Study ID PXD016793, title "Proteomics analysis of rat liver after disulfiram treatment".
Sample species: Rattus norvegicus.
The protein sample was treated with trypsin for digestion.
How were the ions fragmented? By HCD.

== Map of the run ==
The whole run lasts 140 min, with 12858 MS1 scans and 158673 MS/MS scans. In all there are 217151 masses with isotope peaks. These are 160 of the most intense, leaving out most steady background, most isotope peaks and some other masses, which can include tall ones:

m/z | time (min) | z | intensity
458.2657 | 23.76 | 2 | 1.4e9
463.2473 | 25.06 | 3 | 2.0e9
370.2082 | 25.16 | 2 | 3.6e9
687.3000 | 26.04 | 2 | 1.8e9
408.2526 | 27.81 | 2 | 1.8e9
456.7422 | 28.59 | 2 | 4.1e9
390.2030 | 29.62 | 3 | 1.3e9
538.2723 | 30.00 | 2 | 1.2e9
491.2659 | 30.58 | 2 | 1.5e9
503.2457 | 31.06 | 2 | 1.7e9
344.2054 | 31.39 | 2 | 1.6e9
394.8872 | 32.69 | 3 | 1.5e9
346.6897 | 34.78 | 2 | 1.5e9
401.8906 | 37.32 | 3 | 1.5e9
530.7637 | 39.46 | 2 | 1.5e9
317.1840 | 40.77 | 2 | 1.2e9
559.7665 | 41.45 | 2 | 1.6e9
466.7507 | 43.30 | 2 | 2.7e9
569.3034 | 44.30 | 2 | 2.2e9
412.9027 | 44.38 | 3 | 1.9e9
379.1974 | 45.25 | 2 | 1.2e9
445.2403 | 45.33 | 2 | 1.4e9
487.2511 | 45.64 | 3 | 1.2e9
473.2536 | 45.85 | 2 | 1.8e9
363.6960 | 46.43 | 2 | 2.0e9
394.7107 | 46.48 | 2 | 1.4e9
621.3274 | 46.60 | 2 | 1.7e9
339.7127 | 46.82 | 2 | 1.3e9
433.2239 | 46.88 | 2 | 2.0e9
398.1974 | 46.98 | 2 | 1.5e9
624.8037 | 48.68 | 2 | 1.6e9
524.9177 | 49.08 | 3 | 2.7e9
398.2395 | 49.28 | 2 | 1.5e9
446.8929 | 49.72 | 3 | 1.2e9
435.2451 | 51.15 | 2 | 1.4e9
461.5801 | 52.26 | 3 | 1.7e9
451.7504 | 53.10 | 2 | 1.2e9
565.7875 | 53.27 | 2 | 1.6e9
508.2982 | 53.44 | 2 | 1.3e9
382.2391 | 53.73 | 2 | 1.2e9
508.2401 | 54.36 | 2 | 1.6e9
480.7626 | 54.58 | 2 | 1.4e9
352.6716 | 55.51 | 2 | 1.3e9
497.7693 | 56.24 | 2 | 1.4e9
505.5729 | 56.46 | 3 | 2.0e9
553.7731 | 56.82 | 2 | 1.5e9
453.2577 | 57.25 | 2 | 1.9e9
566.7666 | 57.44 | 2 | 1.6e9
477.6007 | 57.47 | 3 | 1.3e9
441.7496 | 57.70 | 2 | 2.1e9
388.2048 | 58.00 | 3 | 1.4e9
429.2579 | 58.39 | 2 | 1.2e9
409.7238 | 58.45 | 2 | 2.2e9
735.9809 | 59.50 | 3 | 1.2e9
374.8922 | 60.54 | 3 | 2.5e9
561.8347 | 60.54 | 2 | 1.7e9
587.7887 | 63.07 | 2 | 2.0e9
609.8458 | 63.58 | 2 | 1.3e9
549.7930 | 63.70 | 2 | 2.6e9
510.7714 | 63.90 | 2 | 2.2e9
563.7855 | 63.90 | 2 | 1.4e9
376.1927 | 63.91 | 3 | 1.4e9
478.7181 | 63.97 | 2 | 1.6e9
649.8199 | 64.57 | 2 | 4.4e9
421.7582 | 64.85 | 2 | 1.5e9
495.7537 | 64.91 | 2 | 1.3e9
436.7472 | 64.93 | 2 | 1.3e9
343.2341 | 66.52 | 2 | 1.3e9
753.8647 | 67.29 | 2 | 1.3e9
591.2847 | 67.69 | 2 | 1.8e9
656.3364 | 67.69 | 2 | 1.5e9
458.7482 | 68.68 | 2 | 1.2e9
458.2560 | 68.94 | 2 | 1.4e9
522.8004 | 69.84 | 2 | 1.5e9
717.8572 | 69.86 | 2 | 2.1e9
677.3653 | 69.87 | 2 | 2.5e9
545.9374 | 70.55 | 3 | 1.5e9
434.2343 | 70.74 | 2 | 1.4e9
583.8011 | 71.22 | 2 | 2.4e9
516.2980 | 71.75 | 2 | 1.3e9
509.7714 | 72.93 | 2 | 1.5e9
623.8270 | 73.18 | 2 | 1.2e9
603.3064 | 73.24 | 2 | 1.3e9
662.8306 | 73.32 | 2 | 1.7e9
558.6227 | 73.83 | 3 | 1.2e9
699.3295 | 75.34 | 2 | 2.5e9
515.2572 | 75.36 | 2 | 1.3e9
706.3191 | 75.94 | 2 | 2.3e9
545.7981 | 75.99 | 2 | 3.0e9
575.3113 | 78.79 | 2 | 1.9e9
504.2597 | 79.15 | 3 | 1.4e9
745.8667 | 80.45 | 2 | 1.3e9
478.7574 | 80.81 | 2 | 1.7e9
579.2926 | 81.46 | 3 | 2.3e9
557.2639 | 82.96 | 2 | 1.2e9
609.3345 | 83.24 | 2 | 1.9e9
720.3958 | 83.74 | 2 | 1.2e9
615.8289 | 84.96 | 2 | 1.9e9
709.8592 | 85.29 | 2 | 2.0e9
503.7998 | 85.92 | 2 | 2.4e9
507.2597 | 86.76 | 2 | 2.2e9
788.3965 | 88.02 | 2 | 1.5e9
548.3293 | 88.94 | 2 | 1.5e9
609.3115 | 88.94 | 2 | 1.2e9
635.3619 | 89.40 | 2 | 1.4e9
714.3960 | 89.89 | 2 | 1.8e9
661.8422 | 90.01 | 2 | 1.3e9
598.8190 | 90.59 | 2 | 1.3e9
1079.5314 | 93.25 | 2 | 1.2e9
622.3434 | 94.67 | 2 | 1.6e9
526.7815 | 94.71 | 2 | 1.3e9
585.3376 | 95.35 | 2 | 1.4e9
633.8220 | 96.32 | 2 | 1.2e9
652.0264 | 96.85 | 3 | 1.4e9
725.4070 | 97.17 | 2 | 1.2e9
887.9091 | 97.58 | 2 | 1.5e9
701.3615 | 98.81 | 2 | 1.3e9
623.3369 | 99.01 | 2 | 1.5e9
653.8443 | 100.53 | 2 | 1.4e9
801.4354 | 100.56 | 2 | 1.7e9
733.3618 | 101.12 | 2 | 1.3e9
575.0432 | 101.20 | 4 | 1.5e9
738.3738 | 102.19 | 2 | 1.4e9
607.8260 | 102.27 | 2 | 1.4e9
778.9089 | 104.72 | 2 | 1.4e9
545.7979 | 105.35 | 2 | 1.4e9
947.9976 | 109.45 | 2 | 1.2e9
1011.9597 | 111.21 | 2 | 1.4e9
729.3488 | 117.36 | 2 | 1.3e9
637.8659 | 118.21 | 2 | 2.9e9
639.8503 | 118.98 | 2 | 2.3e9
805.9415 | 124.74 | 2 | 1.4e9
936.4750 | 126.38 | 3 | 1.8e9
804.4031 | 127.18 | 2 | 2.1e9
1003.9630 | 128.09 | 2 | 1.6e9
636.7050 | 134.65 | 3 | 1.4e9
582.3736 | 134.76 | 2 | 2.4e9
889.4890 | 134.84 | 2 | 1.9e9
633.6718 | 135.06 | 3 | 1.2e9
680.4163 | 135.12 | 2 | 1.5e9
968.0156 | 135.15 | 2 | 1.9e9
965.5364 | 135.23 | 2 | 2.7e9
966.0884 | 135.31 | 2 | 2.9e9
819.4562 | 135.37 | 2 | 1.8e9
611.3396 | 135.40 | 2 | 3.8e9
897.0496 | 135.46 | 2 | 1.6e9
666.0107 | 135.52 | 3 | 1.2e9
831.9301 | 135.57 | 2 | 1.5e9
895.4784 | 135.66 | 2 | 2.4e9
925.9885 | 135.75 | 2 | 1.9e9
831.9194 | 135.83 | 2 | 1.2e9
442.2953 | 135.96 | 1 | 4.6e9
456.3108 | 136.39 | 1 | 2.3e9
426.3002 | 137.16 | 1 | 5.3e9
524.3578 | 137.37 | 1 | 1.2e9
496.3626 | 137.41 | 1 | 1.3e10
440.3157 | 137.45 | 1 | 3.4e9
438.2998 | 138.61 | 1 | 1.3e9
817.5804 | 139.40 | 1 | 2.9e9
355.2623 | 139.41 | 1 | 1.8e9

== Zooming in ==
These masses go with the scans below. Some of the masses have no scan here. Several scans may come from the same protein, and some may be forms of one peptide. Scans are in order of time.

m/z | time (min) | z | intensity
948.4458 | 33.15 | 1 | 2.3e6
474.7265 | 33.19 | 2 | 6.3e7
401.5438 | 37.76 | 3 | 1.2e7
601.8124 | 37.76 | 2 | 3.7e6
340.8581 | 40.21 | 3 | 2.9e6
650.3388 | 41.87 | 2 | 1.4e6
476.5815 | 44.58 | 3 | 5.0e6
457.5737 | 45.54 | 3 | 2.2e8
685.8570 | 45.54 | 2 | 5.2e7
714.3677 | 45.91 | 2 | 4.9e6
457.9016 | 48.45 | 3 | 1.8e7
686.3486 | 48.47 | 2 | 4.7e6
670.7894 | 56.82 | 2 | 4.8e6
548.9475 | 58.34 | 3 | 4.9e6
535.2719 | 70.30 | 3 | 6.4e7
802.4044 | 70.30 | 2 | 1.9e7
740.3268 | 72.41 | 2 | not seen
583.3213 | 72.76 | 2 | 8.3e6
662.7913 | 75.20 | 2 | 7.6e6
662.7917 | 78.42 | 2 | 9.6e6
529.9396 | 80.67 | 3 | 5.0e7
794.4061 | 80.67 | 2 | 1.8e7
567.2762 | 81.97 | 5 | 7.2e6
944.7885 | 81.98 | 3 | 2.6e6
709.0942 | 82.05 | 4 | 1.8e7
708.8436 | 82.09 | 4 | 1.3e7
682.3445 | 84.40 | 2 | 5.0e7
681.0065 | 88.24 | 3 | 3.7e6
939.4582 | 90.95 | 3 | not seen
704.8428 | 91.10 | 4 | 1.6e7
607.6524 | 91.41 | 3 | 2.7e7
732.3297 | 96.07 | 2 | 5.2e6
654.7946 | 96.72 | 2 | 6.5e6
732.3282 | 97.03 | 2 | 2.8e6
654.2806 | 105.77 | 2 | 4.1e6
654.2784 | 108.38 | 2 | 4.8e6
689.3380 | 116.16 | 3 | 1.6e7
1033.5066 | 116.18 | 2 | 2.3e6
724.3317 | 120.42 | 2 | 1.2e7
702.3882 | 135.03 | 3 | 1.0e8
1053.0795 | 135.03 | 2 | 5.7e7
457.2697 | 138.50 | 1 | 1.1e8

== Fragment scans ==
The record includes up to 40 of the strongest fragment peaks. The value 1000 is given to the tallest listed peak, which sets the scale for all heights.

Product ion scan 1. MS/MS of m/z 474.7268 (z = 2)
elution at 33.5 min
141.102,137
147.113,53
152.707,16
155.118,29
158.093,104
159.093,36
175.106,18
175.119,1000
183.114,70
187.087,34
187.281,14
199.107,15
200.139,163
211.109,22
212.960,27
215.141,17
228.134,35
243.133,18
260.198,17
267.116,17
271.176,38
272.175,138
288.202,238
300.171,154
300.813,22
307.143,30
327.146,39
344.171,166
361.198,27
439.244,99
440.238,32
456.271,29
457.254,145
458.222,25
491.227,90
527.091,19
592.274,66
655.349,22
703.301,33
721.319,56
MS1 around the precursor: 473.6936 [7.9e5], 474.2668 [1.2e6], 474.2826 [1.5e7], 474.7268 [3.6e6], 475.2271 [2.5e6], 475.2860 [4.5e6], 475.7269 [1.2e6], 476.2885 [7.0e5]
Sequences that fit:
  NLETPSC[+57.0215]K | 98%
Annotated peaks:
| m/z | ion |
|---|---|
| 200.139 | a2+ |
| 491.227 | y4+ |
| 592.274 | y5+ |
| 721.319 | y6+ |
| 147.113 | y1+ |
| 228.134 | b2+ |
| 703.301 | y6-H2O+ |
| 307.143 | y2+ |
| 458.222 | b4+ |
| 211.109 | b2-NH3+ |

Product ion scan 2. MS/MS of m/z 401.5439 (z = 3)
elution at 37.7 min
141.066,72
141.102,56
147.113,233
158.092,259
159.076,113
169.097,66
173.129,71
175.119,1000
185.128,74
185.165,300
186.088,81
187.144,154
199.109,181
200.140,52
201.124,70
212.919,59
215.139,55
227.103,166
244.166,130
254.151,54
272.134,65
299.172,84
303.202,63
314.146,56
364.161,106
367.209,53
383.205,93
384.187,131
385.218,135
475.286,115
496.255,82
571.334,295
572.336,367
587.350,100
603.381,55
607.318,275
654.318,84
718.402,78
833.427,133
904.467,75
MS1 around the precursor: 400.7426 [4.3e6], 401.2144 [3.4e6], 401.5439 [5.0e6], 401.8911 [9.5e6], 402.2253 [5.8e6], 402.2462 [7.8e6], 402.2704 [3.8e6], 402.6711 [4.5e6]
Sequences that fit:
  NALAPEPEHPK | 99%
Annotated peaks:
| m/z | ion |
|---|---|
| 607.318 | y5+ |
| 158.092 | a2+ |
| 147.113 | y1+ |
| 833.427 | y7+ |
| 244.166 | y2+ |
| 364.161 | internal PEH |
| 299.172 | b3+ |
| 186.088 | b2+ |
| 904.467 | y8+ |

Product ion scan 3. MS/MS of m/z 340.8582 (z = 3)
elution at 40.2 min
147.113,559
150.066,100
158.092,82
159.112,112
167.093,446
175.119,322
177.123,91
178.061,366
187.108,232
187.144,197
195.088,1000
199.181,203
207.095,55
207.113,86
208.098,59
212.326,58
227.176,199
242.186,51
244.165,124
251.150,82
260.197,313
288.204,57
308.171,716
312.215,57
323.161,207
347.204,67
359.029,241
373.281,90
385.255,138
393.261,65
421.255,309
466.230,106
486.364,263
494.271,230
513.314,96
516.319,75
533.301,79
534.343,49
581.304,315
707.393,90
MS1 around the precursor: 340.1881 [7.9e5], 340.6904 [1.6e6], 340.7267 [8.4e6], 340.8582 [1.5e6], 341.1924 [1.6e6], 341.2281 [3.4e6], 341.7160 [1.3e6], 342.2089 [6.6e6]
Sequences that fit:
  VDVGHQPLR | 90%
Annotated peaks:
| m/z | ion |
|---|---|
| 175.119 | y1+ |
| 187.108 | a2+ |
| 385.255 | y3+ |
| 513.314 | y4+ |
| 707.393 | y6+ |
| 158.092 | y1-NH3+ |
| 288.204 | y2+ |

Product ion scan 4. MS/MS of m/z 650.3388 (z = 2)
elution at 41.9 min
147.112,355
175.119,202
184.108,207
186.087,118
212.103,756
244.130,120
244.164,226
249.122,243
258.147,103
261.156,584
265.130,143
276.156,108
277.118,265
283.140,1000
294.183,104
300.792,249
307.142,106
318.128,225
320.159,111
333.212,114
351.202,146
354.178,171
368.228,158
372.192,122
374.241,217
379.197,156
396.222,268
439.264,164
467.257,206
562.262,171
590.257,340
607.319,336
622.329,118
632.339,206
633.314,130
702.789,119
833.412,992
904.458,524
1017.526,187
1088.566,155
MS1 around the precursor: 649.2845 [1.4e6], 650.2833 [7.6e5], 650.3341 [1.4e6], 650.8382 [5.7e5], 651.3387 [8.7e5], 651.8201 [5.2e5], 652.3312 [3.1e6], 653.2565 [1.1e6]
Relative to scan 2, this peptide measures about 97.05 Da heavier. Recurring here: scan 2's y1+, y2+, y5+, y7+ and y8+. Shifted by that mass: that scan's b2+ to 283.140 (b3+ here), b3+ to 396.222 (b4+ here).
Sequences that fit:
  PNALAPEPEHPK | 99%
Annotated peaks:
| m/z | ion |
|---|---|
| 283.140 | b3+ |
| 833.412 | y7+ |
| 212.103 | b2+ |
| 904.458 | y8+ |
| 147.112 | y1+ |
| 590.257 | internal PEPEH |
| 607.319 | y5+ |
| 396.222 | b4+ |
| 244.164 | y2+ |
| 184.108 | a2+ |
| 467.257 | b5+ |
| 1017.526 | y9+ |
| 439.264 | a5+ |
| 368.228 | a4+ |
| 379.197 | b4-NH3+ |
| 1088.566 | y10+ |
| 265.130 | b3-H2O+ |
| 186.087 | internal NA |

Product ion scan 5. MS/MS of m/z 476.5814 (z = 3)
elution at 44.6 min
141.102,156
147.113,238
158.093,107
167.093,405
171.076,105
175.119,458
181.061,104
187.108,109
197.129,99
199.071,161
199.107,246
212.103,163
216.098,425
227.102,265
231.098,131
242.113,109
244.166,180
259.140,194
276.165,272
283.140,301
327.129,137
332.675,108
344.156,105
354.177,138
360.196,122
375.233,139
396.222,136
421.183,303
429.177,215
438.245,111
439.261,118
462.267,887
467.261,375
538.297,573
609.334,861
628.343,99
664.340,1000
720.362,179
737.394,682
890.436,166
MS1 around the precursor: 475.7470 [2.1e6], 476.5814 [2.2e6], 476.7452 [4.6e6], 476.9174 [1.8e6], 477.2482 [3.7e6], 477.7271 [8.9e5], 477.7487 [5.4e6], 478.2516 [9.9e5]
Sequences that fit:
  APNALAPEPEH[+57.0215]PK | 75%
Annotated peaks:
| m/z | ion |
|---|---|
| 664.340 | y5+ |
| 538.297 | b6+ |
| 467.261 | b5+ |
| 421.183 | internal PEH[+57.0215] |
| 283.140 | b3+ |
| 147.113 | y1+ |
| 244.166 | y2+ |
| 890.436 | y7+ |
| 141.102 | a2+ |
| 354.177 | b4+ |
| 396.222 | internal PNAL |
| 438.245 | y3+ |
| 332.675 | y5++ |

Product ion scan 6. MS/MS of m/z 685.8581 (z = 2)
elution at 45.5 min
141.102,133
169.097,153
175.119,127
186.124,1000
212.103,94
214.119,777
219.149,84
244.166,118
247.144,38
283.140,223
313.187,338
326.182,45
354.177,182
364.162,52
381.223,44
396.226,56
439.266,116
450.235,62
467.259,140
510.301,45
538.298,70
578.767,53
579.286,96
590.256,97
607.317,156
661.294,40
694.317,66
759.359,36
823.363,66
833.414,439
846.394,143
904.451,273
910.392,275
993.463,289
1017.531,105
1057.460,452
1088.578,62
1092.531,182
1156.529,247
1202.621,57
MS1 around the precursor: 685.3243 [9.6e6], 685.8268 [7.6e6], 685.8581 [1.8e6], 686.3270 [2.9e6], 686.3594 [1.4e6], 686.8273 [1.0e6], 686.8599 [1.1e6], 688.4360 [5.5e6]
Compared with scan 4, the neutral mass is about 71.04 Da heavier. Recurring here: scan 4's y2+, y5+, y7+, y8+, y9+ and y10+. Moved by the same mass: that scan's b2+ to 283.140 (b3+ here), b3+ to 354.177 (b4+ here), b4+ to 467.259 (b5+ here), b5+ to 538.298 (b6+ here).
Sequences that fit:
  APNALAPEPEHPK | 99%
Annotated peaks:
| m/z | ion |
|---|---|
| 833.414 | y7+ |
| 904.451 | y8+ |
| 283.140 | b3+ |
| 354.177 | b4+ |
| 607.317 | y5+ |
| 169.097 | b2+ |
| 467.259 | b5+ |
| 141.102 | a2+ |
| 244.166 | y2+ |
| 439.266 | a5+ |
| 1017.531 | y9+ |
| 590.256 | internal PEPEH |
| 538.298 | b6+ |
| 450.235 | b5-NH3+ |
| 1088.578 | y10+ |
| 1202.621 | y11+ |
| 396.226 | internal PNAL |
| 364.162 | internal PEH |
| 326.182 | a4+ |
| 510.301 | a6+ |
| 381.223 | y3+ |

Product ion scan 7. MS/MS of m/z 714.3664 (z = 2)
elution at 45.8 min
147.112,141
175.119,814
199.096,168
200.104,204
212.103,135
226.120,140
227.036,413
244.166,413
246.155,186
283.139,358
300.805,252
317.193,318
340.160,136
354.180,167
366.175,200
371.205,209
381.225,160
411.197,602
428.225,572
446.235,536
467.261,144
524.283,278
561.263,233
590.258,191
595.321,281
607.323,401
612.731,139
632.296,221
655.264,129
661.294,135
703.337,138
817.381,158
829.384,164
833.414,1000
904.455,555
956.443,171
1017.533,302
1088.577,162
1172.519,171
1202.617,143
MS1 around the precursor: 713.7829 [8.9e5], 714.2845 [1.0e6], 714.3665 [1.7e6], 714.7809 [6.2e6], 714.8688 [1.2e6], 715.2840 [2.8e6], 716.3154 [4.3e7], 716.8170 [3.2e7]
Compared with scan 6, this peptide measures about 57.02 Da heavier. The peaks in common include scan 6's y2+, y3+, y5+, y7+, y8+, y9+, y10+ and y11+. Shifted by that mass: that scan's b2+ to 226.120, b3+ to 340.160, b4+ to 411.197, b5+ to 524.283, b6+ to 595.321.
Sequences that fit:
  [+57.0215]-APNALAPEPEHPK | 65%
Annotated peaks:
| m/z | ion |
|---|---|
| 833.414 | y7+ |
| 411.197 | b4+ |
| 904.455 | y8+ |
| 244.166 | y2+ |
| 607.323 | y5+ |
| 283.139 | internal PNA |
| 1017.533 | y9+ |
| 595.321 | b6+ |
| 524.283 | b5+ |
| 590.258 | internal PEPEH |
| 1088.577 | y10+ |
| 381.225 | y3+ |
| 467.261 | internal PNALA |
| 1202.617 | y11+ |
| 147.112 | y1+ |
| 226.120 | b2+ |
| 340.160 | b3+ |
| 212.103 | internal PN |

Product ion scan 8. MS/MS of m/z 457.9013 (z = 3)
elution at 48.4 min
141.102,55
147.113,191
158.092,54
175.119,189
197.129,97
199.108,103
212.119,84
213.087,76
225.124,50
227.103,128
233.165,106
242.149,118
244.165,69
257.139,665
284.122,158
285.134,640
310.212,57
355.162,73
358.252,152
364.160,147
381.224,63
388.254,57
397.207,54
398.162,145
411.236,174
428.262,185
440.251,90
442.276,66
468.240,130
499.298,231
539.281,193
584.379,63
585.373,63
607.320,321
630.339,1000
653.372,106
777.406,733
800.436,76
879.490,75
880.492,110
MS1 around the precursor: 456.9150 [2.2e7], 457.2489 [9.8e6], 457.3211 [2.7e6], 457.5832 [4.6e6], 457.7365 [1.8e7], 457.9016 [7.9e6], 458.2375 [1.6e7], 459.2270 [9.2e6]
Relative to scan 6, this peptide measures about 0.98 Da heavier. Recurring here: scan 6's y2+, y3+ and y5+. Moved by the same mass: that scan's b3+ to 284.122, b4+ to 355.162, b5+ to 468.240, b6+ to 539.281.
Sequences that fit:
  APN[+0.9840]ALAPEPEHPK | 95%
Annotated peaks:
| m/z | ion |
|---|---|
| 607.320 | y5+ |
| 539.281 | b6+ |
| 147.113 | y1+ |
| 284.122 | b3+ |
| 468.240 | b5+ |
| 440.251 | a5+ |
| 355.162 | b4+ |
| 244.165 | y2+ |
| 381.224 | y3+ |
| 141.102 | a2+ |

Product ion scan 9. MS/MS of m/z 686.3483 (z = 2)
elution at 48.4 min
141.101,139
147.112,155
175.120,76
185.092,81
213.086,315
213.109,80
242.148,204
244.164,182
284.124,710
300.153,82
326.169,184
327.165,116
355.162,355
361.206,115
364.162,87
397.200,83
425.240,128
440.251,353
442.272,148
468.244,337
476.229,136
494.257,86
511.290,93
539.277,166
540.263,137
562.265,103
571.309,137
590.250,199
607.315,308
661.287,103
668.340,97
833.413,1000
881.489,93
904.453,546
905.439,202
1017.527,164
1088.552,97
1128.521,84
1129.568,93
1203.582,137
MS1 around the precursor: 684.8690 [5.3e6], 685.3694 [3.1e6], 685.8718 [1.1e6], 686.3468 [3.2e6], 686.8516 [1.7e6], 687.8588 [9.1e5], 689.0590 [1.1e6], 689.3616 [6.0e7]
Same neutral mass as scan 8, at another charge and at about the same time. Recurring here: scan 8's b3+, b4+, b5+, b6+, y1+, y2+ and y5+.
Sequences that fit:
  APN[+0.9840]ALAPEPEHPK | 99%
Annotated peaks:
| m/z | ion |
|---|---|
| 833.413 | y7+ |
| 284.124 | b3+ |
| 904.453 | y8+ |
| 355.162 | b4+ |
| 440.251 | a5+ |
| 468.244 | b5+ |
| 213.086 | internal PN[+0.9840] |
| 607.315 | y5+ |
| 590.250 | internal PEPEH |
| 244.164 | y2+ |
| 539.277 | b6+ |
| 1017.527 | y9+ |
| 147.112 | y1+ |
| 141.101 | a2+ |
| 1203.582 | y11+ |
| 327.165 | a4+ |
| 1088.552 | y10+ |
| 364.162 | internal PEH |
| 1128.521 | b11+ |
| 300.153 | internal N[+0.9840]AL |
| 185.092 | internal PN[+0.9840]-CO |

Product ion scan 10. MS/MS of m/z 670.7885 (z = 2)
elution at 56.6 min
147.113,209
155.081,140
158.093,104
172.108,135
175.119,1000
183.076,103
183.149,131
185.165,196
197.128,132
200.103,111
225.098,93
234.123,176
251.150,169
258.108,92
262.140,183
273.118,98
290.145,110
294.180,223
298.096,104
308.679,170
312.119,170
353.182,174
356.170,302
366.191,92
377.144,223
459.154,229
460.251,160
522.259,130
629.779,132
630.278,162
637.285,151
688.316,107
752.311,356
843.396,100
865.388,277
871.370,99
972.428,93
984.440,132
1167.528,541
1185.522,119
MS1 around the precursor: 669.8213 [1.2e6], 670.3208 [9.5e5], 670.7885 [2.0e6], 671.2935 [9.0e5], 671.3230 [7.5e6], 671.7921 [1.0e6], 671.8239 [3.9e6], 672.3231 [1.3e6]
Sequences that fit:
  QAEM[+15.9949]LDDLM[+15.9949]DK | 99%
Annotated peaks:
| m/z | ion |
|---|---|
| 752.311 | y6+ |
| 865.388 | y7+ |
| 459.154 | b4-NH3+ |
| 147.113 | y1+ |
| 262.140 | y2+ |
| 312.119 | b3-NH3+ |
| 637.285 | y5+ |
| 172.108 | a2+ |
| 522.259 | y4+ |
| 200.103 | b2+ |
| 688.316 | y6-CH4SO+ |
| 183.076 | b2-NH3+ |

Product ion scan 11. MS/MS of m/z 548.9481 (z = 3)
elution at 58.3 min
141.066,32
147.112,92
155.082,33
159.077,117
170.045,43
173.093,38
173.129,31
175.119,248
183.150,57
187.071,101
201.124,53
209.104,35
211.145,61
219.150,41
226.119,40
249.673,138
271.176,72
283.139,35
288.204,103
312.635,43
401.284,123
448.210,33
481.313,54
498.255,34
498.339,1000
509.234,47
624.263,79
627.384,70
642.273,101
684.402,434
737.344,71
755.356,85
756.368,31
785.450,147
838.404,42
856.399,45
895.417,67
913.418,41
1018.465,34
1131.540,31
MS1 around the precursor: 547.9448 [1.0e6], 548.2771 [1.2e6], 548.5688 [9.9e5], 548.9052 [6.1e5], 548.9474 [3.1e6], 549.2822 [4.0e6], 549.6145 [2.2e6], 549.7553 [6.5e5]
Sequences that fit:
  [+57.0215]-EAMKDDITGEPLIR | 80%
  EAMK[+57.0215]DDITGEPLIR | 5%
Annotated peaks (first sequence):
| m/z | ion |
|---|---|
| 498.339 | y4+ |
| 684.402 | y6+ |
| 175.119 | y1+ |
| 785.450 | y7+ |
| 249.673 | y4++ |
| 401.284 | y3+ |
| 159.077 | a1+ |
| 288.204 | y2+ |
| 187.071 | b1+ |
| 271.176 | y2-NH3+ |
| 627.384 | y5+ |
| 211.145 | internal PL |
| 183.150 | internal PL-CO |
| 481.313 | y4-NH3+ |

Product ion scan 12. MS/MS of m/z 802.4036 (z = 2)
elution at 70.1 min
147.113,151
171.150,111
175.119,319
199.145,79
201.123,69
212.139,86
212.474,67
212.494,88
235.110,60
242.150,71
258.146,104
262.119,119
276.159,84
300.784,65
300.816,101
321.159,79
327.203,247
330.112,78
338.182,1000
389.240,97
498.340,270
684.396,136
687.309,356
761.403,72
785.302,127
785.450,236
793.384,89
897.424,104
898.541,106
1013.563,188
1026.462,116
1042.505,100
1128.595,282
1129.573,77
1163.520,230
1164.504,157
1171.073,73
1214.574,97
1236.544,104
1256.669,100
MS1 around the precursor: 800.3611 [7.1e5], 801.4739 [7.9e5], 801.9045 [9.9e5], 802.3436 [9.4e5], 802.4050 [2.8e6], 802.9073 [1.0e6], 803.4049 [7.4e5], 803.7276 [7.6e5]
Sequences that fit:
  EAM[+15.9949]KDDITGEPLIR | 99%
Annotated peaks:
| m/z | ion |
|---|---|
| 175.119 | y1+ |
| 1128.595 | y10+ |
| 498.340 | y4+ |
| 785.450 | y7+ |
| 1013.563 | y9+ |
| 684.396 | y6+ |
| 898.541 | y8+ |
| 1256.669 | y11+ |
| 793.384 | prec-H2O++ |
| 330.112 | b3-H2O+ |

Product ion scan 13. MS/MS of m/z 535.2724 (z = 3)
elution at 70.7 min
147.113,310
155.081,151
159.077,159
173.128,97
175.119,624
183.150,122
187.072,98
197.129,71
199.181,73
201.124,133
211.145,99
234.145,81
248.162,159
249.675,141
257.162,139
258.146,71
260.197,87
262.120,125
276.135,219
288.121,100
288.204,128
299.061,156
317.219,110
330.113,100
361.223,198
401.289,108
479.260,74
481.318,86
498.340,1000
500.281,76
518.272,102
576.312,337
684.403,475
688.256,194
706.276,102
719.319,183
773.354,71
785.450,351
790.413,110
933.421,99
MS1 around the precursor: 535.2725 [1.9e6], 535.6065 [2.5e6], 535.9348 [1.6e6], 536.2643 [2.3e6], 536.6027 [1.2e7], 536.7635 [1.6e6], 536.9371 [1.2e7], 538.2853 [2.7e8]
Same neutral mass as scan 12, at another charge. The peaks in common include scan 12's y1+, y4+, y6+ and y7+.
Sequences that fit:
  EAM[+15.9949]KDDITGEPLIR | 99%
Annotated peaks:
| m/z | ion |
|---|---|
| 498.340 | y4+ |
| 175.119 | y1+ |
| 684.403 | y6+ |
| 785.450 | y7+ |
| 688.256 | b6-H2O+ |
| 159.077 | internal TG |
| 249.675 | y4++ |
| 288.204 | y2+ |
| 183.150 | internal PL-CO |
| 401.289 | y3+ |
| 706.276 | b6+ |
| 288.121 | internal TGE |
| 330.113 | b3-H2O+ |
| 211.145 | internal PL |
| 187.072 | internal GE |
| 481.318 | y4-NH3+ |

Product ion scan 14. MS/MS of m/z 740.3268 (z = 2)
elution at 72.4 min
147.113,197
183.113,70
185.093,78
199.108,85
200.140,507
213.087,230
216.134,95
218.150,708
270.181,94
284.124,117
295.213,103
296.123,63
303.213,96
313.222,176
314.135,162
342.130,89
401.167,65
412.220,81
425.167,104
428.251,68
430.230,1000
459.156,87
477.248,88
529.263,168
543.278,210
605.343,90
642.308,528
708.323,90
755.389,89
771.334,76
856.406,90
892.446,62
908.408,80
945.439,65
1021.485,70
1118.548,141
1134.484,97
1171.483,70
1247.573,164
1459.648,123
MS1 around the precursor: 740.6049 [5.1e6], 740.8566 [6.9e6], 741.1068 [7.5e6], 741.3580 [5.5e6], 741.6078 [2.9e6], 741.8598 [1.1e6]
Sequences that fit:
  [-17.0265]-QAEM[+15.9949]LDDLM[+15.9949]DKR | 90%
Annotated peaks:
| m/z | ion |
|---|---|
| 284.124 | a3+ |
| 303.213 | y2+ |
| 708.323 | prec-CH4SO++ |
| 459.156 | b4+ |
| 908.408 | y7+ |
| 1021.485 | y8+ |

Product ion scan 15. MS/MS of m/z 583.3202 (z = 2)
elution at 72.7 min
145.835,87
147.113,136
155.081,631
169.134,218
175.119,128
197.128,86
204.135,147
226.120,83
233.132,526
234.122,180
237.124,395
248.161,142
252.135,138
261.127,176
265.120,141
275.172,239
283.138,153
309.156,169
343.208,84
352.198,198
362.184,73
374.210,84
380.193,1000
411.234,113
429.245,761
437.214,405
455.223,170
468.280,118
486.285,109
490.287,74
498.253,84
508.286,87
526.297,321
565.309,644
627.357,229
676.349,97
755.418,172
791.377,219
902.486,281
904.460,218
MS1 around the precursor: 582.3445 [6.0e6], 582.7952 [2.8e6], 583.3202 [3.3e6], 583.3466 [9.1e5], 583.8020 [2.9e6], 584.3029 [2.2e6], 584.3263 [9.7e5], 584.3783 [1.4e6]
Sequences that fit:
  GPPGAGKGTQAPK | 85%
Annotated peaks:
| m/z | ion |
|---|---|
| 380.193 | b5+ |
| 429.245 | y9++ |
| 565.309 | b7+ |
| 155.081 | b2+ |
| 437.214 | b6+ |
| 526.297 | y5-H2O+ |
| 904.460 | b11-H2O+ |
| 352.198 | a5+ |
| 234.122 | b3-H2O+ |
| 309.156 | b4+ |
| 283.138 | internal PGAG |
| 252.135 | b3+ |
| 147.113 | y1+ |
| 411.234 | internal PGAGK |
| 508.286 | internal PPGAGK |
| 226.120 | internal PGA |
| 362.184 | b5-H2O+ |

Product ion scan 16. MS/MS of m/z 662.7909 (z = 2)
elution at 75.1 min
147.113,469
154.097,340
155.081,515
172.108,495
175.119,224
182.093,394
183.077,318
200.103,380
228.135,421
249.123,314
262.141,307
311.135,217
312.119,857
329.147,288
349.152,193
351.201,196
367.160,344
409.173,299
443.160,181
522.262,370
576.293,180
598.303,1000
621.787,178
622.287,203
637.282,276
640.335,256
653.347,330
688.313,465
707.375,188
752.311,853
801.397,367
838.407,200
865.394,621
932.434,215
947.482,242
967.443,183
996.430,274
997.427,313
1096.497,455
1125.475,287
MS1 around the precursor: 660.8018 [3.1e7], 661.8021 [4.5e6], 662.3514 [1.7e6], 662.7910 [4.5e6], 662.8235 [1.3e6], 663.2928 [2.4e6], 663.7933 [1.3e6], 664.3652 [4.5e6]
Compared with scan 10, the neutral mass is about 16.00 Da lighter. The peaks in common include scan 10's b2+, y1+, y2+, y4+, y5+, y6+ and y7+.
Sequences that fit:
  QAEMLDDLM[+15.9949]DK | 99%
Annotated peaks:
| m/z | ion |
|---|---|
| 312.119 | b3-NH3+ |
| 752.311 | y6+ |
| 865.394 | y7+ |
| 172.108 | a2+ |
| 147.113 | y1+ |
| 688.313 | y6-CH4SO+ |
| 182.093 | b2-H2O+ |
| 200.103 | b2+ |
| 522.262 | y4+ |
| 801.397 | y7-CH4SO+ |
| 183.077 | b2-NH3+ |
| 997.427 | y8+ 13C |
| 262.141 | y2+ |
| 409.173 | y3+ |
| 329.147 | b3+ |
| 1125.475 | y9+ |
| 637.282 | y5+ |
| 996.430 | y8+ |
| 311.135 | b3-H2O+ |
| 932.434 | y8-CH4SO+ |
| 443.160 | b4-NH3+ |
Another precursor seems to contribute: VQEEMLNEGFK (2+), giving b2+ 228.135, y3+ 351.201, y6+ 707.375, y7+ 838.407, y9+ 1096.497

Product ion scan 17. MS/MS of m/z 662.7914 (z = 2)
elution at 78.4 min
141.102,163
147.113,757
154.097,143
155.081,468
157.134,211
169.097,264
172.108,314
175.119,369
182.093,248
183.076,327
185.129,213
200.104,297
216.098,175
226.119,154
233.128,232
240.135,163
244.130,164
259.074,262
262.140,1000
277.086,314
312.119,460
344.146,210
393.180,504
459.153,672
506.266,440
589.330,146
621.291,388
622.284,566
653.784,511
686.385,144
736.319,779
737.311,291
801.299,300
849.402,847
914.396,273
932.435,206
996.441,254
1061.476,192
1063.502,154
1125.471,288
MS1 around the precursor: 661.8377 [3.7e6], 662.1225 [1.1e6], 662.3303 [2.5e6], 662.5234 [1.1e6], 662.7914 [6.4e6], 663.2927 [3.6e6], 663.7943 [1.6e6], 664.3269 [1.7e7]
Same precursor as scan 16, but 3 min later. A modification may sit on another residue here, which would move the fragments between the two sites. The peaks in common include that scan's b2+, y1+, y2+, y8+ and y9+.
Sequences that fit:
  QAEM[+15.9949]LDDLMDK | 99%
Annotated peaks:
| m/z | ion |
|---|---|
| 262.140 | y2+ |
| 849.402 | y7+ |
| 736.319 | y6+ |
| 147.113 | y1+ |
| 459.153 | b4-NH3+ |
| 653.784 | prec-H2O++ |
| 393.180 | y3+ |
| 312.119 | b3-NH3+ |
| 506.266 | y4+ |
| 621.291 | y5+ |
| 183.076 | b2-NH3+ |
| 172.108 | a2+ |
| 277.086 | internal EM[+15.9949] |
| 200.104 | b2+ |
| 1125.471 | y9+ |
| 914.396 | b8-H2O+ |
| 259.074 | internal EM[+15.9949]-H2O |
| 996.441 | y8+ |
| 182.093 | b2-H2O+ |
| 344.146 | internal LDD |
| 932.435 | y8-CH4SO+ |
| 1061.476 | y9-CH4SO+ |
| 244.130 | y2-H2O+ |

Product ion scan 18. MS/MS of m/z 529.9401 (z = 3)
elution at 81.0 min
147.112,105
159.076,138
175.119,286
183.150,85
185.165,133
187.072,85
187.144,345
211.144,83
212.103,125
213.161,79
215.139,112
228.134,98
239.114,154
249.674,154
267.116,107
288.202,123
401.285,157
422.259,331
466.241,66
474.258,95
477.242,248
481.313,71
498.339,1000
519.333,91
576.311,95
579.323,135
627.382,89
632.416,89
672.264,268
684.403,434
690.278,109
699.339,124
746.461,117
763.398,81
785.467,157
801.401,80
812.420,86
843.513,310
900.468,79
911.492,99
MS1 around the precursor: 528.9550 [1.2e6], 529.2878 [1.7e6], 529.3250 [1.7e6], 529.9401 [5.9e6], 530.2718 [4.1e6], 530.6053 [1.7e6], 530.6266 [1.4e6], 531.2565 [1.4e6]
Relative to scan 12, this peptide measures about 15.99 Da lighter. Shared peaks include scan 12's y1+, y4+ and y6+.
Sequences that fit:
  EAMKDDITGEPLIR | 99%
Annotated peaks:
| m/z | ion |
|---|---|
| 498.339 | y4+ |
| 684.403 | y6+ |
| 187.144 | internal IT-CO |
| 175.119 | y1+ |
| 672.264 | b6-H2O+ |
| 401.285 | y3+ |
| 249.674 | y4++ |
| 159.076 | internal TG |
| 288.202 | y2+ |
| 215.139 | internal IT |
| 690.278 | b6+ |
| 627.382 | y5+ |
| 183.150 | internal PL-CO |
| 187.072 | internal GE |
| 211.144 | internal PL |
| 481.313 | y4-NH3+ |

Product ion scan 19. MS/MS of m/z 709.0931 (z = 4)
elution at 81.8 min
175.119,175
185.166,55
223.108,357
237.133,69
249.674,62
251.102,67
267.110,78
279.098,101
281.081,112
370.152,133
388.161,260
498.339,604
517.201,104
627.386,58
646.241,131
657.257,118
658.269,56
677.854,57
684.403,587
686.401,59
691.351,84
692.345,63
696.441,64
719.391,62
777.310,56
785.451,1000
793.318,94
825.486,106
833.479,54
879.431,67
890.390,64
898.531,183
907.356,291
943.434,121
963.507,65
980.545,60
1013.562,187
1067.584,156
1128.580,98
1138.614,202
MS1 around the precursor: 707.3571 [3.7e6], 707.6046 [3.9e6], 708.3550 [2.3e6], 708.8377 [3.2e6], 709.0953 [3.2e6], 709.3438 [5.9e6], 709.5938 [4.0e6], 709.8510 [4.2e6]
Sequences that fit:
  SYHEEFNPPKEAM[+15.9949]KDDITGEPLIR as its M+1 isotope | 90%
Annotated peaks:
| m/z | ion |
|---|---|
| 785.451 | y7+ |
| 498.339 | y4+ |
| 684.403 | y6+ |
| 223.108 | a2+ |
| 907.356 | b7+ |
| 388.161 | b3+ |
| 1013.562 | y9+ |
| 898.531 | y8+ |
| 175.119 | y1+ |
| 370.152 | b3-H2O+ |
| 646.241 | b5+ |
| 517.201 | b4+ |
| 1128.580 | y10+ |
| 793.318 | b6+ |
| 267.110 | internal HE |
| 251.102 | b2+ |
| 963.507 | y17++ |
| 249.674 | y4++ |
| 627.386 | y5+ |

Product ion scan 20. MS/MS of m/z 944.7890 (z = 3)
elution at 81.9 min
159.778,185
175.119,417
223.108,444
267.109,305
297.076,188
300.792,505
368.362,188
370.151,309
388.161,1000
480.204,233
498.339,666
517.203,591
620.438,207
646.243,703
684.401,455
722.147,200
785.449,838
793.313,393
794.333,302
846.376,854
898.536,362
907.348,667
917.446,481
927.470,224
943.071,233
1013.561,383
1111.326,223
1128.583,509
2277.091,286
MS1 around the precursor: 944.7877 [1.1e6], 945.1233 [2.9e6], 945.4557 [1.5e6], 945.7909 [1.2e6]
Against scan 13, the neutral mass is about 1228.55 Da heavier. Shared peaks include that scan's y1+, y4+, y6+ and y7+.
Sequences that fit:
  SYHEEFNPPKEAM[+15.9949]KDDITGEPLIR | 99%
Annotated peaks:
| m/z | ion |
|---|---|
| 388.161 | b3+ |
| 785.449 | y7+ |
| 646.243 | b5+ |
| 907.348 | b7+ |
| 498.339 | y4+ |
| 517.203 | b4+ |
| 1128.583 | y10+ |
| 684.401 | y6+ |
| 223.108 | a2+ |
| 175.119 | y1+ |
| 793.313 | b6+ |
| 1013.561 | y9+ |
| 898.536 | y8+ |
| 370.151 | b3-H2O+ |
| 267.109 | internal HE |

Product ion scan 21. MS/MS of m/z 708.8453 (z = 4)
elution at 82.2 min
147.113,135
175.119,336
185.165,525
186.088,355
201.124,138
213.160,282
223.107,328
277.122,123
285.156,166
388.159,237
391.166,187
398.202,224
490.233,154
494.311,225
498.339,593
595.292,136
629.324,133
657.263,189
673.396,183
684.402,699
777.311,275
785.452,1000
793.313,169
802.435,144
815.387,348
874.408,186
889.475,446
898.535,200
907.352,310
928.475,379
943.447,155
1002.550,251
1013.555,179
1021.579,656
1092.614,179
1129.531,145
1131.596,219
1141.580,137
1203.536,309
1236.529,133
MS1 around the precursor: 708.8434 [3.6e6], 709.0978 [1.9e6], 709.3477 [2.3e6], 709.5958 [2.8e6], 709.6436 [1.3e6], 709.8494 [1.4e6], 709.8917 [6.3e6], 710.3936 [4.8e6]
Same neutral mass as scan 20, at another charge and at about the same time. Shared peaks include scan 20's b6+, b7+, y1+, y4+, y6+, y7+, y8+ and y9+.
Sequences that fit:
  SYHEEFNPPKEAM[+15.9949]KDDITGEPLIR | 90%
Annotated peaks:
| m/z | ion |
|---|---|
| 785.452 | y7+ |
| 684.402 | y6+ |
| 498.339 | y4+ |
| 175.119 | y1+ |
| 223.107 | a2+ |
| 907.352 | b7+ |
| 388.159 | b3+ |
| 898.535 | y8+ |
| 391.166 | internal M[+15.9949]KD |
| 1013.555 | y9+ |
| 793.313 | b6+ |

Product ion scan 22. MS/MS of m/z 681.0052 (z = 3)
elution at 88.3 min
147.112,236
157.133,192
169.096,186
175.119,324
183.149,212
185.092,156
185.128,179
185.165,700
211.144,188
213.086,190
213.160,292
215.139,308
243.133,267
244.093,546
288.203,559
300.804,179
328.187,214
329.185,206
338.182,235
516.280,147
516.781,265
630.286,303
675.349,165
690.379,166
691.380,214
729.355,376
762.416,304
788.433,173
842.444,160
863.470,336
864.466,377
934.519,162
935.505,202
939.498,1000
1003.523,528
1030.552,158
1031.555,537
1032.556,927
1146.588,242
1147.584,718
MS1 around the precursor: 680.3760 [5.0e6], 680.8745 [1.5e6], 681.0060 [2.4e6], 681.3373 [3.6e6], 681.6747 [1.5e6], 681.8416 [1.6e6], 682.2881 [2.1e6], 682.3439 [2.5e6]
Sequences that fit:
  LEAYH[+57.0215]TQTTPLVEYYR | 35%
Annotated peaks:
| m/z | ion |
|---|---|
| 939.498 | y7+ |
| 729.355 | y5+ |
| 175.119 | y1+ |
| 215.139 | a2+ |
| 630.286 | y4+ |
| 243.133 | b2+ |
| 338.182 | y2+ |
| 842.444 | y6+ |

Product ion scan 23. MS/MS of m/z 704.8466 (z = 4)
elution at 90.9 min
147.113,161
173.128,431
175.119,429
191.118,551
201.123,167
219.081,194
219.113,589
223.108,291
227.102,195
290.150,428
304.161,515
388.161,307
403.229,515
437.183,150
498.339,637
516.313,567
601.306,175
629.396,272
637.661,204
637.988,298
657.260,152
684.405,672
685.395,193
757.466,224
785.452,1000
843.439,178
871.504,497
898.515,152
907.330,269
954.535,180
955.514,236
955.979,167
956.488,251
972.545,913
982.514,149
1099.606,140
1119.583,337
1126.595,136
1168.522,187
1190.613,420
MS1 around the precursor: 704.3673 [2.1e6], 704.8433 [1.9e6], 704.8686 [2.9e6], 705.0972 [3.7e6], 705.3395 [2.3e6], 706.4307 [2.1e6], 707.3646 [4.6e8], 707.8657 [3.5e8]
Relative to scan 20, this peptide measures about 15.99 Da lighter. Recurring here: scan 20's b3+, y1+, y4+, y6+ and y7+.
Sequences that fit:
  SYHEEFNPPKEAMKDDITGEPLIR | 90%
Annotated peaks:
| m/z | ion |
|---|---|
| 785.452 | y7+ |
| 684.405 | y6+ |
| 498.339 | y4+ |
| 175.119 | y1+ |
| 388.161 | b3+ |
| 223.108 | a2+ |
| 955.514 | y17++ |

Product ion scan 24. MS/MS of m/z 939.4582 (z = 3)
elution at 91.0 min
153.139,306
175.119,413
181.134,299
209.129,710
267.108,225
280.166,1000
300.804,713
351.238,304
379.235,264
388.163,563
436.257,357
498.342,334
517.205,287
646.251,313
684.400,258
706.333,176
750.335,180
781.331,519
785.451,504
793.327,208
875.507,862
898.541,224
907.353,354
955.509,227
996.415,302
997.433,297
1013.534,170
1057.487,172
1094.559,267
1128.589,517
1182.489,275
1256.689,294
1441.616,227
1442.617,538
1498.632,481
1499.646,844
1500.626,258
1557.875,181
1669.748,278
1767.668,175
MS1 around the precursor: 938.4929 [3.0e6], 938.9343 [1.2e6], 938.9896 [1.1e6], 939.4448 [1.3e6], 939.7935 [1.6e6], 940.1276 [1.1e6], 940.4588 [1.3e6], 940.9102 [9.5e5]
The same neutral mass as scan 23, at another charge and at about the same time. Shared peaks include that scan's b3+, y1+, y4+, y6+, y7+ and y17++.
Sequences that fit:
  SYHEEFNPPKEAMKDDITGEPLIR | 99%
Annotated peaks:
| m/z | ion |
|---|---|
| 388.163 | b3+ |
| 1128.589 | y10+ |
| 785.451 | y7+ |
| 175.119 | y1+ |
| 907.353 | b7+ |
| 498.342 | y4+ |
| 646.251 | b5+ |
| 1256.689 | y11+ |
| 517.205 | b4+ |
| 684.400 | y6+ |
| 955.509 | y17++ |
| 898.541 | y8+ |
| 793.327 | b6+ |

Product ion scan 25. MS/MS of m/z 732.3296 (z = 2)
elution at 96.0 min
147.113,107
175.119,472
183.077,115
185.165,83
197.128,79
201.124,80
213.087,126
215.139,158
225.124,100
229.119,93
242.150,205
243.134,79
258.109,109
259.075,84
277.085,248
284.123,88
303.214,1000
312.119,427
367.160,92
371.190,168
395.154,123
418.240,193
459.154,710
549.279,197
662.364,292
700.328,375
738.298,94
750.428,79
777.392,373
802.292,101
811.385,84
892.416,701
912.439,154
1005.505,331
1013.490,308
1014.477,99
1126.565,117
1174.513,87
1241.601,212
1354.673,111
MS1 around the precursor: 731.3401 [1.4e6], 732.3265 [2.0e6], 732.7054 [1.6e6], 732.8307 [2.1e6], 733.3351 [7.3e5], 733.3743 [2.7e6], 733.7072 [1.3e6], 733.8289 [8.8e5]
Relative to scan 14, this peptide measures about 15.99 Da lighter. Shared peaks include scan 14's b4+ and y2+. Shifted by that mass: scan 14's y7+ to 892.416, y8+ to 1005.505.
Sequences that fit:
  [-17.0265]-QAEM[+15.9949]LDDLMDKR | 99%
Annotated peaks:
| m/z | ion |
|---|---|
| 303.214 | y2+ |
| 459.154 | b4+ |
| 892.416 | y7+ |
| 175.119 | y1+ |
| 312.119 | b3+ |
| 700.328 | prec-CH4SO++ |
| 777.392 | y6+ |
| 1005.505 | y8+ |
| 662.364 | y5+ |
| 277.085 | internal EM[+15.9949] |
| 549.279 | y4+ |
| 418.240 | y3+ |
| 395.154 | b4-CH4SO+ |
| 183.077 | b2+ |
| 802.292 | b7+ |
| 738.298 | b7-CH4SO+ |
| 229.119 | internal LD |
| 284.123 | a3+ |
| 259.075 | internal EM[+15.9949]-H2O |
| 201.124 | internal LD-CO |

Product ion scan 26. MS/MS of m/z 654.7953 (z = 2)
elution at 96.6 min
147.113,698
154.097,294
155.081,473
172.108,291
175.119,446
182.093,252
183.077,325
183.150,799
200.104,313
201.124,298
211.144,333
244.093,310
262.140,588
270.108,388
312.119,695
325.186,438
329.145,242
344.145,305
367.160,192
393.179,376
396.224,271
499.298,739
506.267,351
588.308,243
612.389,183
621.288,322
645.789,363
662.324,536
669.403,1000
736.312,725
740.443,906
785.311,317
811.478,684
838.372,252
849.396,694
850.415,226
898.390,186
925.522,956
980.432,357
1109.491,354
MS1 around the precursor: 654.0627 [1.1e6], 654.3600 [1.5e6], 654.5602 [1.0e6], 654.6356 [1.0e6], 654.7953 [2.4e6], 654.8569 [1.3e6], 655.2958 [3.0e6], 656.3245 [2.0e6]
Against scan 16, this peptide measures about 15.99 Da lighter. The peaks in common include that scan's b2+, b3+, y1+ and y2+. Moved by the same mass: that scan's y3+ to 393.179, y4+ to 506.267, y5+ to 621.288, y6+ to 736.312, y7+ to 849.396.
Sequences that fit:
  QAEMLDDLMDK | 99%
Annotated peaks:
| m/z | ion |
|---|---|
| 736.312 | y6+ |
| 147.113 | y1+ |
| 312.119 | b3-NH3+ |
| 849.396 | y7+ |
| 262.140 | y2+ |
| 393.179 | y3+ |
| 645.789 | prec-H2O++ |
| 980.432 | y8+ |
| 1109.491 | y9+ |
| 506.267 | y4+ |
| 183.077 | b2-NH3+ |
| 621.288 | y5+ |
| 785.311 | b7-H2O+ |
| 200.104 | b2+ |
| 344.145 | internal LDD |
| 172.108 | a2+ |
| 182.093 | b2-H2O+ |
| 329.145 | b3+ |
| 898.390 | b8-H2O+ |
Another precursor seems to contribute: GDPLNAAGLPLNR (2+), giving y1+ 175.119, b3+ 270.108, y4+ 499.298, y6+ 669.403, y7+ 740.443, y8+ 811.478, y9+ 925.522

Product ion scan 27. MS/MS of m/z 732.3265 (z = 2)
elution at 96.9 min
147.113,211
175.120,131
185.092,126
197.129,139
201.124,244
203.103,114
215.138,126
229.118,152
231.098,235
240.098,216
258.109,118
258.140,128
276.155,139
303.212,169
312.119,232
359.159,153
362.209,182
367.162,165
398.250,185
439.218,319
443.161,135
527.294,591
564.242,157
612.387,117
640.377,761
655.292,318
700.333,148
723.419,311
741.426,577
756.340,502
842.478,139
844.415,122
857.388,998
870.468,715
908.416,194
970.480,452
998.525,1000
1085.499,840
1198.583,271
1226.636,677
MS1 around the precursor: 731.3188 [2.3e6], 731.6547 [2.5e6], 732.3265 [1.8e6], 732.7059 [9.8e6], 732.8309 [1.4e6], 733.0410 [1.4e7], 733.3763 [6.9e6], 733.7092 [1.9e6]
Same precursor as scan 25. A modification may sit on another residue here, which would move the fragments between the two sites. The peaks in common include that scan's b3+, y1+ and y2+.
Sequences that fit:
  [-17.0265]-QAEMLDDLM[+15.9949]DKR | 90%
Annotated peaks:
| m/z | ion |
|---|---|
| 312.119 | b3+ |
| 908.416 | y7+ |
| 303.212 | y2+ |
| 700.333 | prec-CH4SO++ |
| 443.161 | b4+ |
| 175.120 | y1+ |
| 844.415 | y7-CH4SO+ |
Another precursor seems to contribute: RIQEITEQLDITTSEYEK (3+), giving y1+ 147.113, y2+ 276.155, b3+ 398.250, y3+ 439.218, b4+ 527.294, b5+ 640.377, y5+ 655.292, b6+ 741.426, y6+ 756.340, y7+ 857.388, b7+ 870.468, y8+ 970.480, b8+ 998.525, y9+ 1085.499, y10+ 1198.583, b10+ 1226.636

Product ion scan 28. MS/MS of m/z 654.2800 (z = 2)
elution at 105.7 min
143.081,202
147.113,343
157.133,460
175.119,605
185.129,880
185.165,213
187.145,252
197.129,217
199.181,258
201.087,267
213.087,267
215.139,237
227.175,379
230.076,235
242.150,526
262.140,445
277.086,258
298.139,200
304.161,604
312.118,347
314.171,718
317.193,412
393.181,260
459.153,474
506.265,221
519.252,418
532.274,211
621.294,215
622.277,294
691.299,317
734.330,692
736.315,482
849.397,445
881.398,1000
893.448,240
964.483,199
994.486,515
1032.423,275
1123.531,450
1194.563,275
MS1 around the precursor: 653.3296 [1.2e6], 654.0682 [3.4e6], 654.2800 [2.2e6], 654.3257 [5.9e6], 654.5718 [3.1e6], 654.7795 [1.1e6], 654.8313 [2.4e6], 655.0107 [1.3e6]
Compared with scan 16, the neutral mass is about 17.02 Da lighter. Recurring here: that scan's y1+ and y2+. Shifted by that mass: scan 16's b3+ to 312.118.
Sequences that fit:
  [-17.0265]-QAEM[+15.9949]LDDLMDK | 99%
Annotated peaks:
| m/z | ion |
|---|---|
| 736.315 | y6+ |
| 459.153 | b4+ |
| 262.140 | y2+ |
| 849.397 | y7+ |
| 312.118 | b3+ |
| 147.113 | y1+ |
| 622.277 | prec-CH4SO++ |
| 393.181 | y3+ |
| 506.265 | y4+ |
| 621.294 | y5+ |

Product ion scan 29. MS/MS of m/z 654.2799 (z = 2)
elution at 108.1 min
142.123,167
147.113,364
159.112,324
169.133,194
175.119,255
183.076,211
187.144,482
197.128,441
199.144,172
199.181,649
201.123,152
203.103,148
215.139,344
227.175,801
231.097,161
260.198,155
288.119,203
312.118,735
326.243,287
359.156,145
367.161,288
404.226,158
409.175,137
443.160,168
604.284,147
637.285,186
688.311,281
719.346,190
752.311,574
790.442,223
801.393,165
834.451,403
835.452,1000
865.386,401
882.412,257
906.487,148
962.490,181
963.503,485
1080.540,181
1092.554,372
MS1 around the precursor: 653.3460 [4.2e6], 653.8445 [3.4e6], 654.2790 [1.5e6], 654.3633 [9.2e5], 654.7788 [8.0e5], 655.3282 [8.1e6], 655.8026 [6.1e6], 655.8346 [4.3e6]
Against scan 16, the neutral mass is about 17.02 Da lighter. The peaks in common include that scan's y1+, y3+, y5+ and y6+. Shifted by that mass: that scan's b2+ to 183.076, b3+ to 312.118.
Sequences that fit:
  [-17.0265]-QAEMLDDLM[+15.9949]DK | 99%
Annotated peaks:
| m/z | ion |
|---|---|
| 312.118 | b3+ |
| 752.311 | y6+ |
| 147.113 | y1+ |
| 688.311 | y6-CH4SO+ |
| 183.076 | b2+ |
| 637.285 | y5+ |
| 443.160 | b4+ |
| 801.393 | y7-CH4SO+ |
| 409.175 | y3+ |

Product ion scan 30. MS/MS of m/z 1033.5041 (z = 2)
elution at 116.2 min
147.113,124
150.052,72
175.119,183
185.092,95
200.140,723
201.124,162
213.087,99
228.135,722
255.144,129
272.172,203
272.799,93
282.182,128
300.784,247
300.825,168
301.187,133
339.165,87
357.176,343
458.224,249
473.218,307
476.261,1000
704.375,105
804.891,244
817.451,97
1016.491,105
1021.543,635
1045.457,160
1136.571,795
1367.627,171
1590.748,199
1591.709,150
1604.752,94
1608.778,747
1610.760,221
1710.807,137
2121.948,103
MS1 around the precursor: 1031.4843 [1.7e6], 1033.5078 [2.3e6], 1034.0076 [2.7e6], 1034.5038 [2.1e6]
Compared with scan 1, this peptide measures about 1117.55 Da heavier. Recurring here: scan 1's b2+ and b4+. Moved by the same mass: scan 1's y4+ to 1608.778 (y14+ here).
Sequences that fit:
  NLETPSC[+57.0215]KN[+0.9840]GFLLDGFPR | 99%
Annotated peaks:
| m/z | ion |
|---|---|
| 476.261 | y4+ |
| 1136.571 | y10+ |
| 1608.778 | y14+ |
| 200.140 | a2+ |
| 228.135 | b2+ |
| 1021.543 | y9+ |
| 357.176 | b3+ |
| 473.218 | internal PSC[+57.0215]K |
| 458.224 | b4+ |
| 804.891 | y14++ |
| 272.172 | y2+ |
| 1590.748 | b14+ |
| 175.119 | y1+ |
| 1045.457 | b9+ |
| 255.144 | y2-NH3+ |
| 704.375 | y6+ |
| 817.451 | y7+ |
| 185.092 | internal PS |
| 339.165 | b3-H2O+ |

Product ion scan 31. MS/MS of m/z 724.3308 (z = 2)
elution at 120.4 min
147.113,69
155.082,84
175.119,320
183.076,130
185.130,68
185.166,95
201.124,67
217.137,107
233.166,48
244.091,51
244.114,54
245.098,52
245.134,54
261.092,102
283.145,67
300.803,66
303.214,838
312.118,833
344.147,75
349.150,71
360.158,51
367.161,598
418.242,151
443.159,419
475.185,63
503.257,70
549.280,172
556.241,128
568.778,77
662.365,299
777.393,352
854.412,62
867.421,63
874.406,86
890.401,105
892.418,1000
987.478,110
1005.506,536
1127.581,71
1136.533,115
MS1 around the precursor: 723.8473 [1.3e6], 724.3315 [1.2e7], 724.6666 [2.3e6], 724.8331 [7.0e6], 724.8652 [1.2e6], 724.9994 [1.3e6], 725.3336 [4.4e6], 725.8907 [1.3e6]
Against scan 27, this peptide measures about 15.99 Da lighter. Recurring here: that scan's b3+, b4+, y1+ and y2+. Moved by the same mass: that scan's y7+ to 892.418.
Sequences that fit:
  [-17.0265]-QAEMLDDLMDKR | 99%
Annotated peaks:
| m/z | ion |
|---|---|
| 892.418 | y7+ |
| 303.214 | y2+ |
| 312.118 | b3+ |
| 1005.506 | y8+ |
| 443.159 | b4+ |
| 777.393 | y6+ |
| 175.119 | y1+ |
| 662.365 | y5+ |
| 549.280 | y4+ |
| 418.242 | y3+ |
| 183.076 | b2+ |
| 556.241 | b5+ |
| 1136.533 | y9+ |
| 261.092 | internal EM |
| 874.406 | y7-H2O+ |
| 155.082 | a2+ |
| 568.778 | y9++ |
| 344.147 | internal LDD |
| 503.257 | y8++ |
| 475.185 | internal MLDD |
| 360.158 | internal MLD |

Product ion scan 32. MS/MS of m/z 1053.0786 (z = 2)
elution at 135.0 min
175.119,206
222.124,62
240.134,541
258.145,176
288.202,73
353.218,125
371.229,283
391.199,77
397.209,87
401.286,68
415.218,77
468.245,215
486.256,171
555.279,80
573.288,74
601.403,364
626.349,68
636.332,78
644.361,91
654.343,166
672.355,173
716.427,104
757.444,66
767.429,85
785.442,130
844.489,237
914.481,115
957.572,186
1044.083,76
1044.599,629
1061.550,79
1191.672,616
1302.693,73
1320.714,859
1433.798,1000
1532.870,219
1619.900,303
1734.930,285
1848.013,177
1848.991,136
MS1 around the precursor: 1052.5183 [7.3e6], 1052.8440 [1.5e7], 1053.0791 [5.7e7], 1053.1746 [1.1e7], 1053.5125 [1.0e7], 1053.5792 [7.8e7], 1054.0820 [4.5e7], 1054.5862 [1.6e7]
Sequences that fit:
  EKLDSVIEFSIQDSLLIR | 99%
Annotated peaks:
| m/z | ion |
|---|---|
| 1433.798 | y12+ |
| 1320.714 | y11+ |
| 1044.599 | y9+ |
| 1191.672 | y10+ |
| 240.134 | b2-H2O+ |
| 601.403 | y5+ |
| 1619.900 | y14+ |
| 1734.930 | y15+ |
| 371.229 | b3+ |
| 844.489 | y7+ |
| 1532.870 | y13+ |
| 468.245 | b4-H2O+ |
| 175.119 | y1+ |
| 957.572 | y8+ |
| 1848.013 | y16+ |
| 258.145 | b2+ |
| 672.355 | b6+ |
| 486.256 | b4+ |
| 654.343 | b6-H2O+ |
| 785.442 | b7+ |
| 353.218 | b3-H2O+ |
| 914.481 | b8+ |
| 716.427 | y6+ |
| 644.361 | a6+ |
| 767.429 | b7-H2O+ |
| 555.279 | b5-H2O+ |
| 1061.550 | b9+ |
| 415.218 | internal LDSV |
| 573.288 | b5+ |
| 1302.693 | y11-H2O+ |
| 288.202 | y2+ |
| 401.286 | y3+ |
| 757.444 | a7+ |

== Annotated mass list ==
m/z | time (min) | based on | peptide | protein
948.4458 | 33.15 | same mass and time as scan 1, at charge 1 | NLETPSC[+57.0215]K | Ak2
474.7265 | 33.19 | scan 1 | NLETPSC[+57.0215]K | Ak2
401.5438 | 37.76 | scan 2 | NALAPEPEHPK | a variant or close relative of Ak2
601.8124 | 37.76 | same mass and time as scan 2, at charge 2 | NALAPEPEHPK | a variant or close relative of Ak2
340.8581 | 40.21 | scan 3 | VDVGHQPLR | Esyt2
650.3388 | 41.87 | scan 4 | PNALAPEPEHPK | a variant or close relative of Ak2
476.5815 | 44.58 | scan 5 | APNALAPEPEH[+57.0215]PK (uncertain) | a variant or close relative of Ak2, if the peptide is right
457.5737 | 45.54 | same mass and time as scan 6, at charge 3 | APNALAPEPEHPK | a variant or close relative of Ak2
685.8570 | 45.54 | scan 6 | APNALAPEPEHPK | a variant or close relative of Ak2
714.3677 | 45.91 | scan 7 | [+57.0215]-APNALAPEPEHPK (uncertain) | a variant or close relative of Ak2, if the peptide is right
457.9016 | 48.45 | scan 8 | APN[+0.9840]ALAPEPEHPK | a variant or close relative of Ak2
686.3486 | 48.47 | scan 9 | APN[+0.9840]ALAPEPEHPK | a variant or close relative of Ak2
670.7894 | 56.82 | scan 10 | QAEM[+15.9949]LDDLM[+15.9949]DK | Ak2
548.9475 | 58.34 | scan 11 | [+57.0215]-EAMKDDITGEPLIR (site uncertain) | Ak2
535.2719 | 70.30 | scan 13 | EAM[+15.9949]KDDITGEPLIR | Ak2
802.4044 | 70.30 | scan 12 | EAM[+15.9949]KDDITGEPLIR | Ak2
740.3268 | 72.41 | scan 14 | [-17.0265]-QAEM[+15.9949]LDDLM[+15.9949]DKR | Ak2
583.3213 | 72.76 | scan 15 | GPPGAGKGTQAPK | Ak2
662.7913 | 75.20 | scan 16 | QAEMLDDLM[+15.9949]DK | Ak2
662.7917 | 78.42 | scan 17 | QAEM[+15.9949]LDDLMDK | Ak2
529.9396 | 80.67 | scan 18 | EAMKDDITGEPLIR | Ak2
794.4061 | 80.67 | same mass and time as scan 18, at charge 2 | EAMKDDITGEPLIR | Ak2
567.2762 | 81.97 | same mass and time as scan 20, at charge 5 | SYHEEFNPPKEAM[+15.9949]KDDITGEPLIR | Ak2
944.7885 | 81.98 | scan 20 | SYHEEFNPPKEAM[+15.9949]KDDITGEPLIR | Ak2
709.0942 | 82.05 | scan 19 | SYHEEFNPPKEAM[+15.9949]KDDITGEPLIR as its M+1 isotope | Ak2
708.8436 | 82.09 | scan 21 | SYHEEFNPPKEAM[+15.9949]KDDITGEPLIR | Ak2
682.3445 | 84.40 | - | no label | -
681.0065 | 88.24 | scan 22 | LEAYH[+57.0215]TQTTPLVEYYR (only a guess) | Ak2, if the peptide is right
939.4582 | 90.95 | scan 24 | SYHEEFNPPKEAMKDDITGEPLIR | Ak2
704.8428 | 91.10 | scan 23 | SYHEEFNPPKEAMKDDITGEPLIR | Ak2
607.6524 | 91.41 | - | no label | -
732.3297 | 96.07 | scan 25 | [-17.0265]-QAEM[+15.9949]LDDLMDKR | Ak2
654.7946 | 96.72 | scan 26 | QAEMLDDLMDK | Ak2
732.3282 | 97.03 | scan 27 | [-17.0265]-QAEMLDDLM[+15.9949]DKR | Ak2
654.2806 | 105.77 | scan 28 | [-17.0265]-QAEM[+15.9949]LDDLMDK | Ak2
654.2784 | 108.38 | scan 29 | [-17.0265]-QAEMLDDLM[+15.9949]DK | Ak2
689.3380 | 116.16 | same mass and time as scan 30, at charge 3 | NLETPSC[+57.0215]KN[+0.9840]GFLLDGFPR | Ak2
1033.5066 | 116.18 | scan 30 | NLETPSC[+57.0215]KN[+0.9840]GFLLDGFPR | Ak2
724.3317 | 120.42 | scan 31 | [-17.0265]-QAEMLDDLMDKR | Ak2
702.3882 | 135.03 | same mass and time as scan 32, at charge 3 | EKLDSVIEFSIQDSLLIR | Ak2
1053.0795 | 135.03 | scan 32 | EKLDSVIEFSIQDSLLIR | Ak2
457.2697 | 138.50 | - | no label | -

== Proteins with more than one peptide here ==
- Scans 1, 2, 4, 6, 8, 9, 10, 11, 12, 13, 14, 15, 16, 17, 18, 19, 20, 21, 23, 24, 25, 26, 27, 28, 29, 30, 31 and 32: 11 peptides of Adenylate kinase 2, mitochondrial (Ak2, P29410) or of its close relatives. Scans 5, 7 and 22 may belong here too.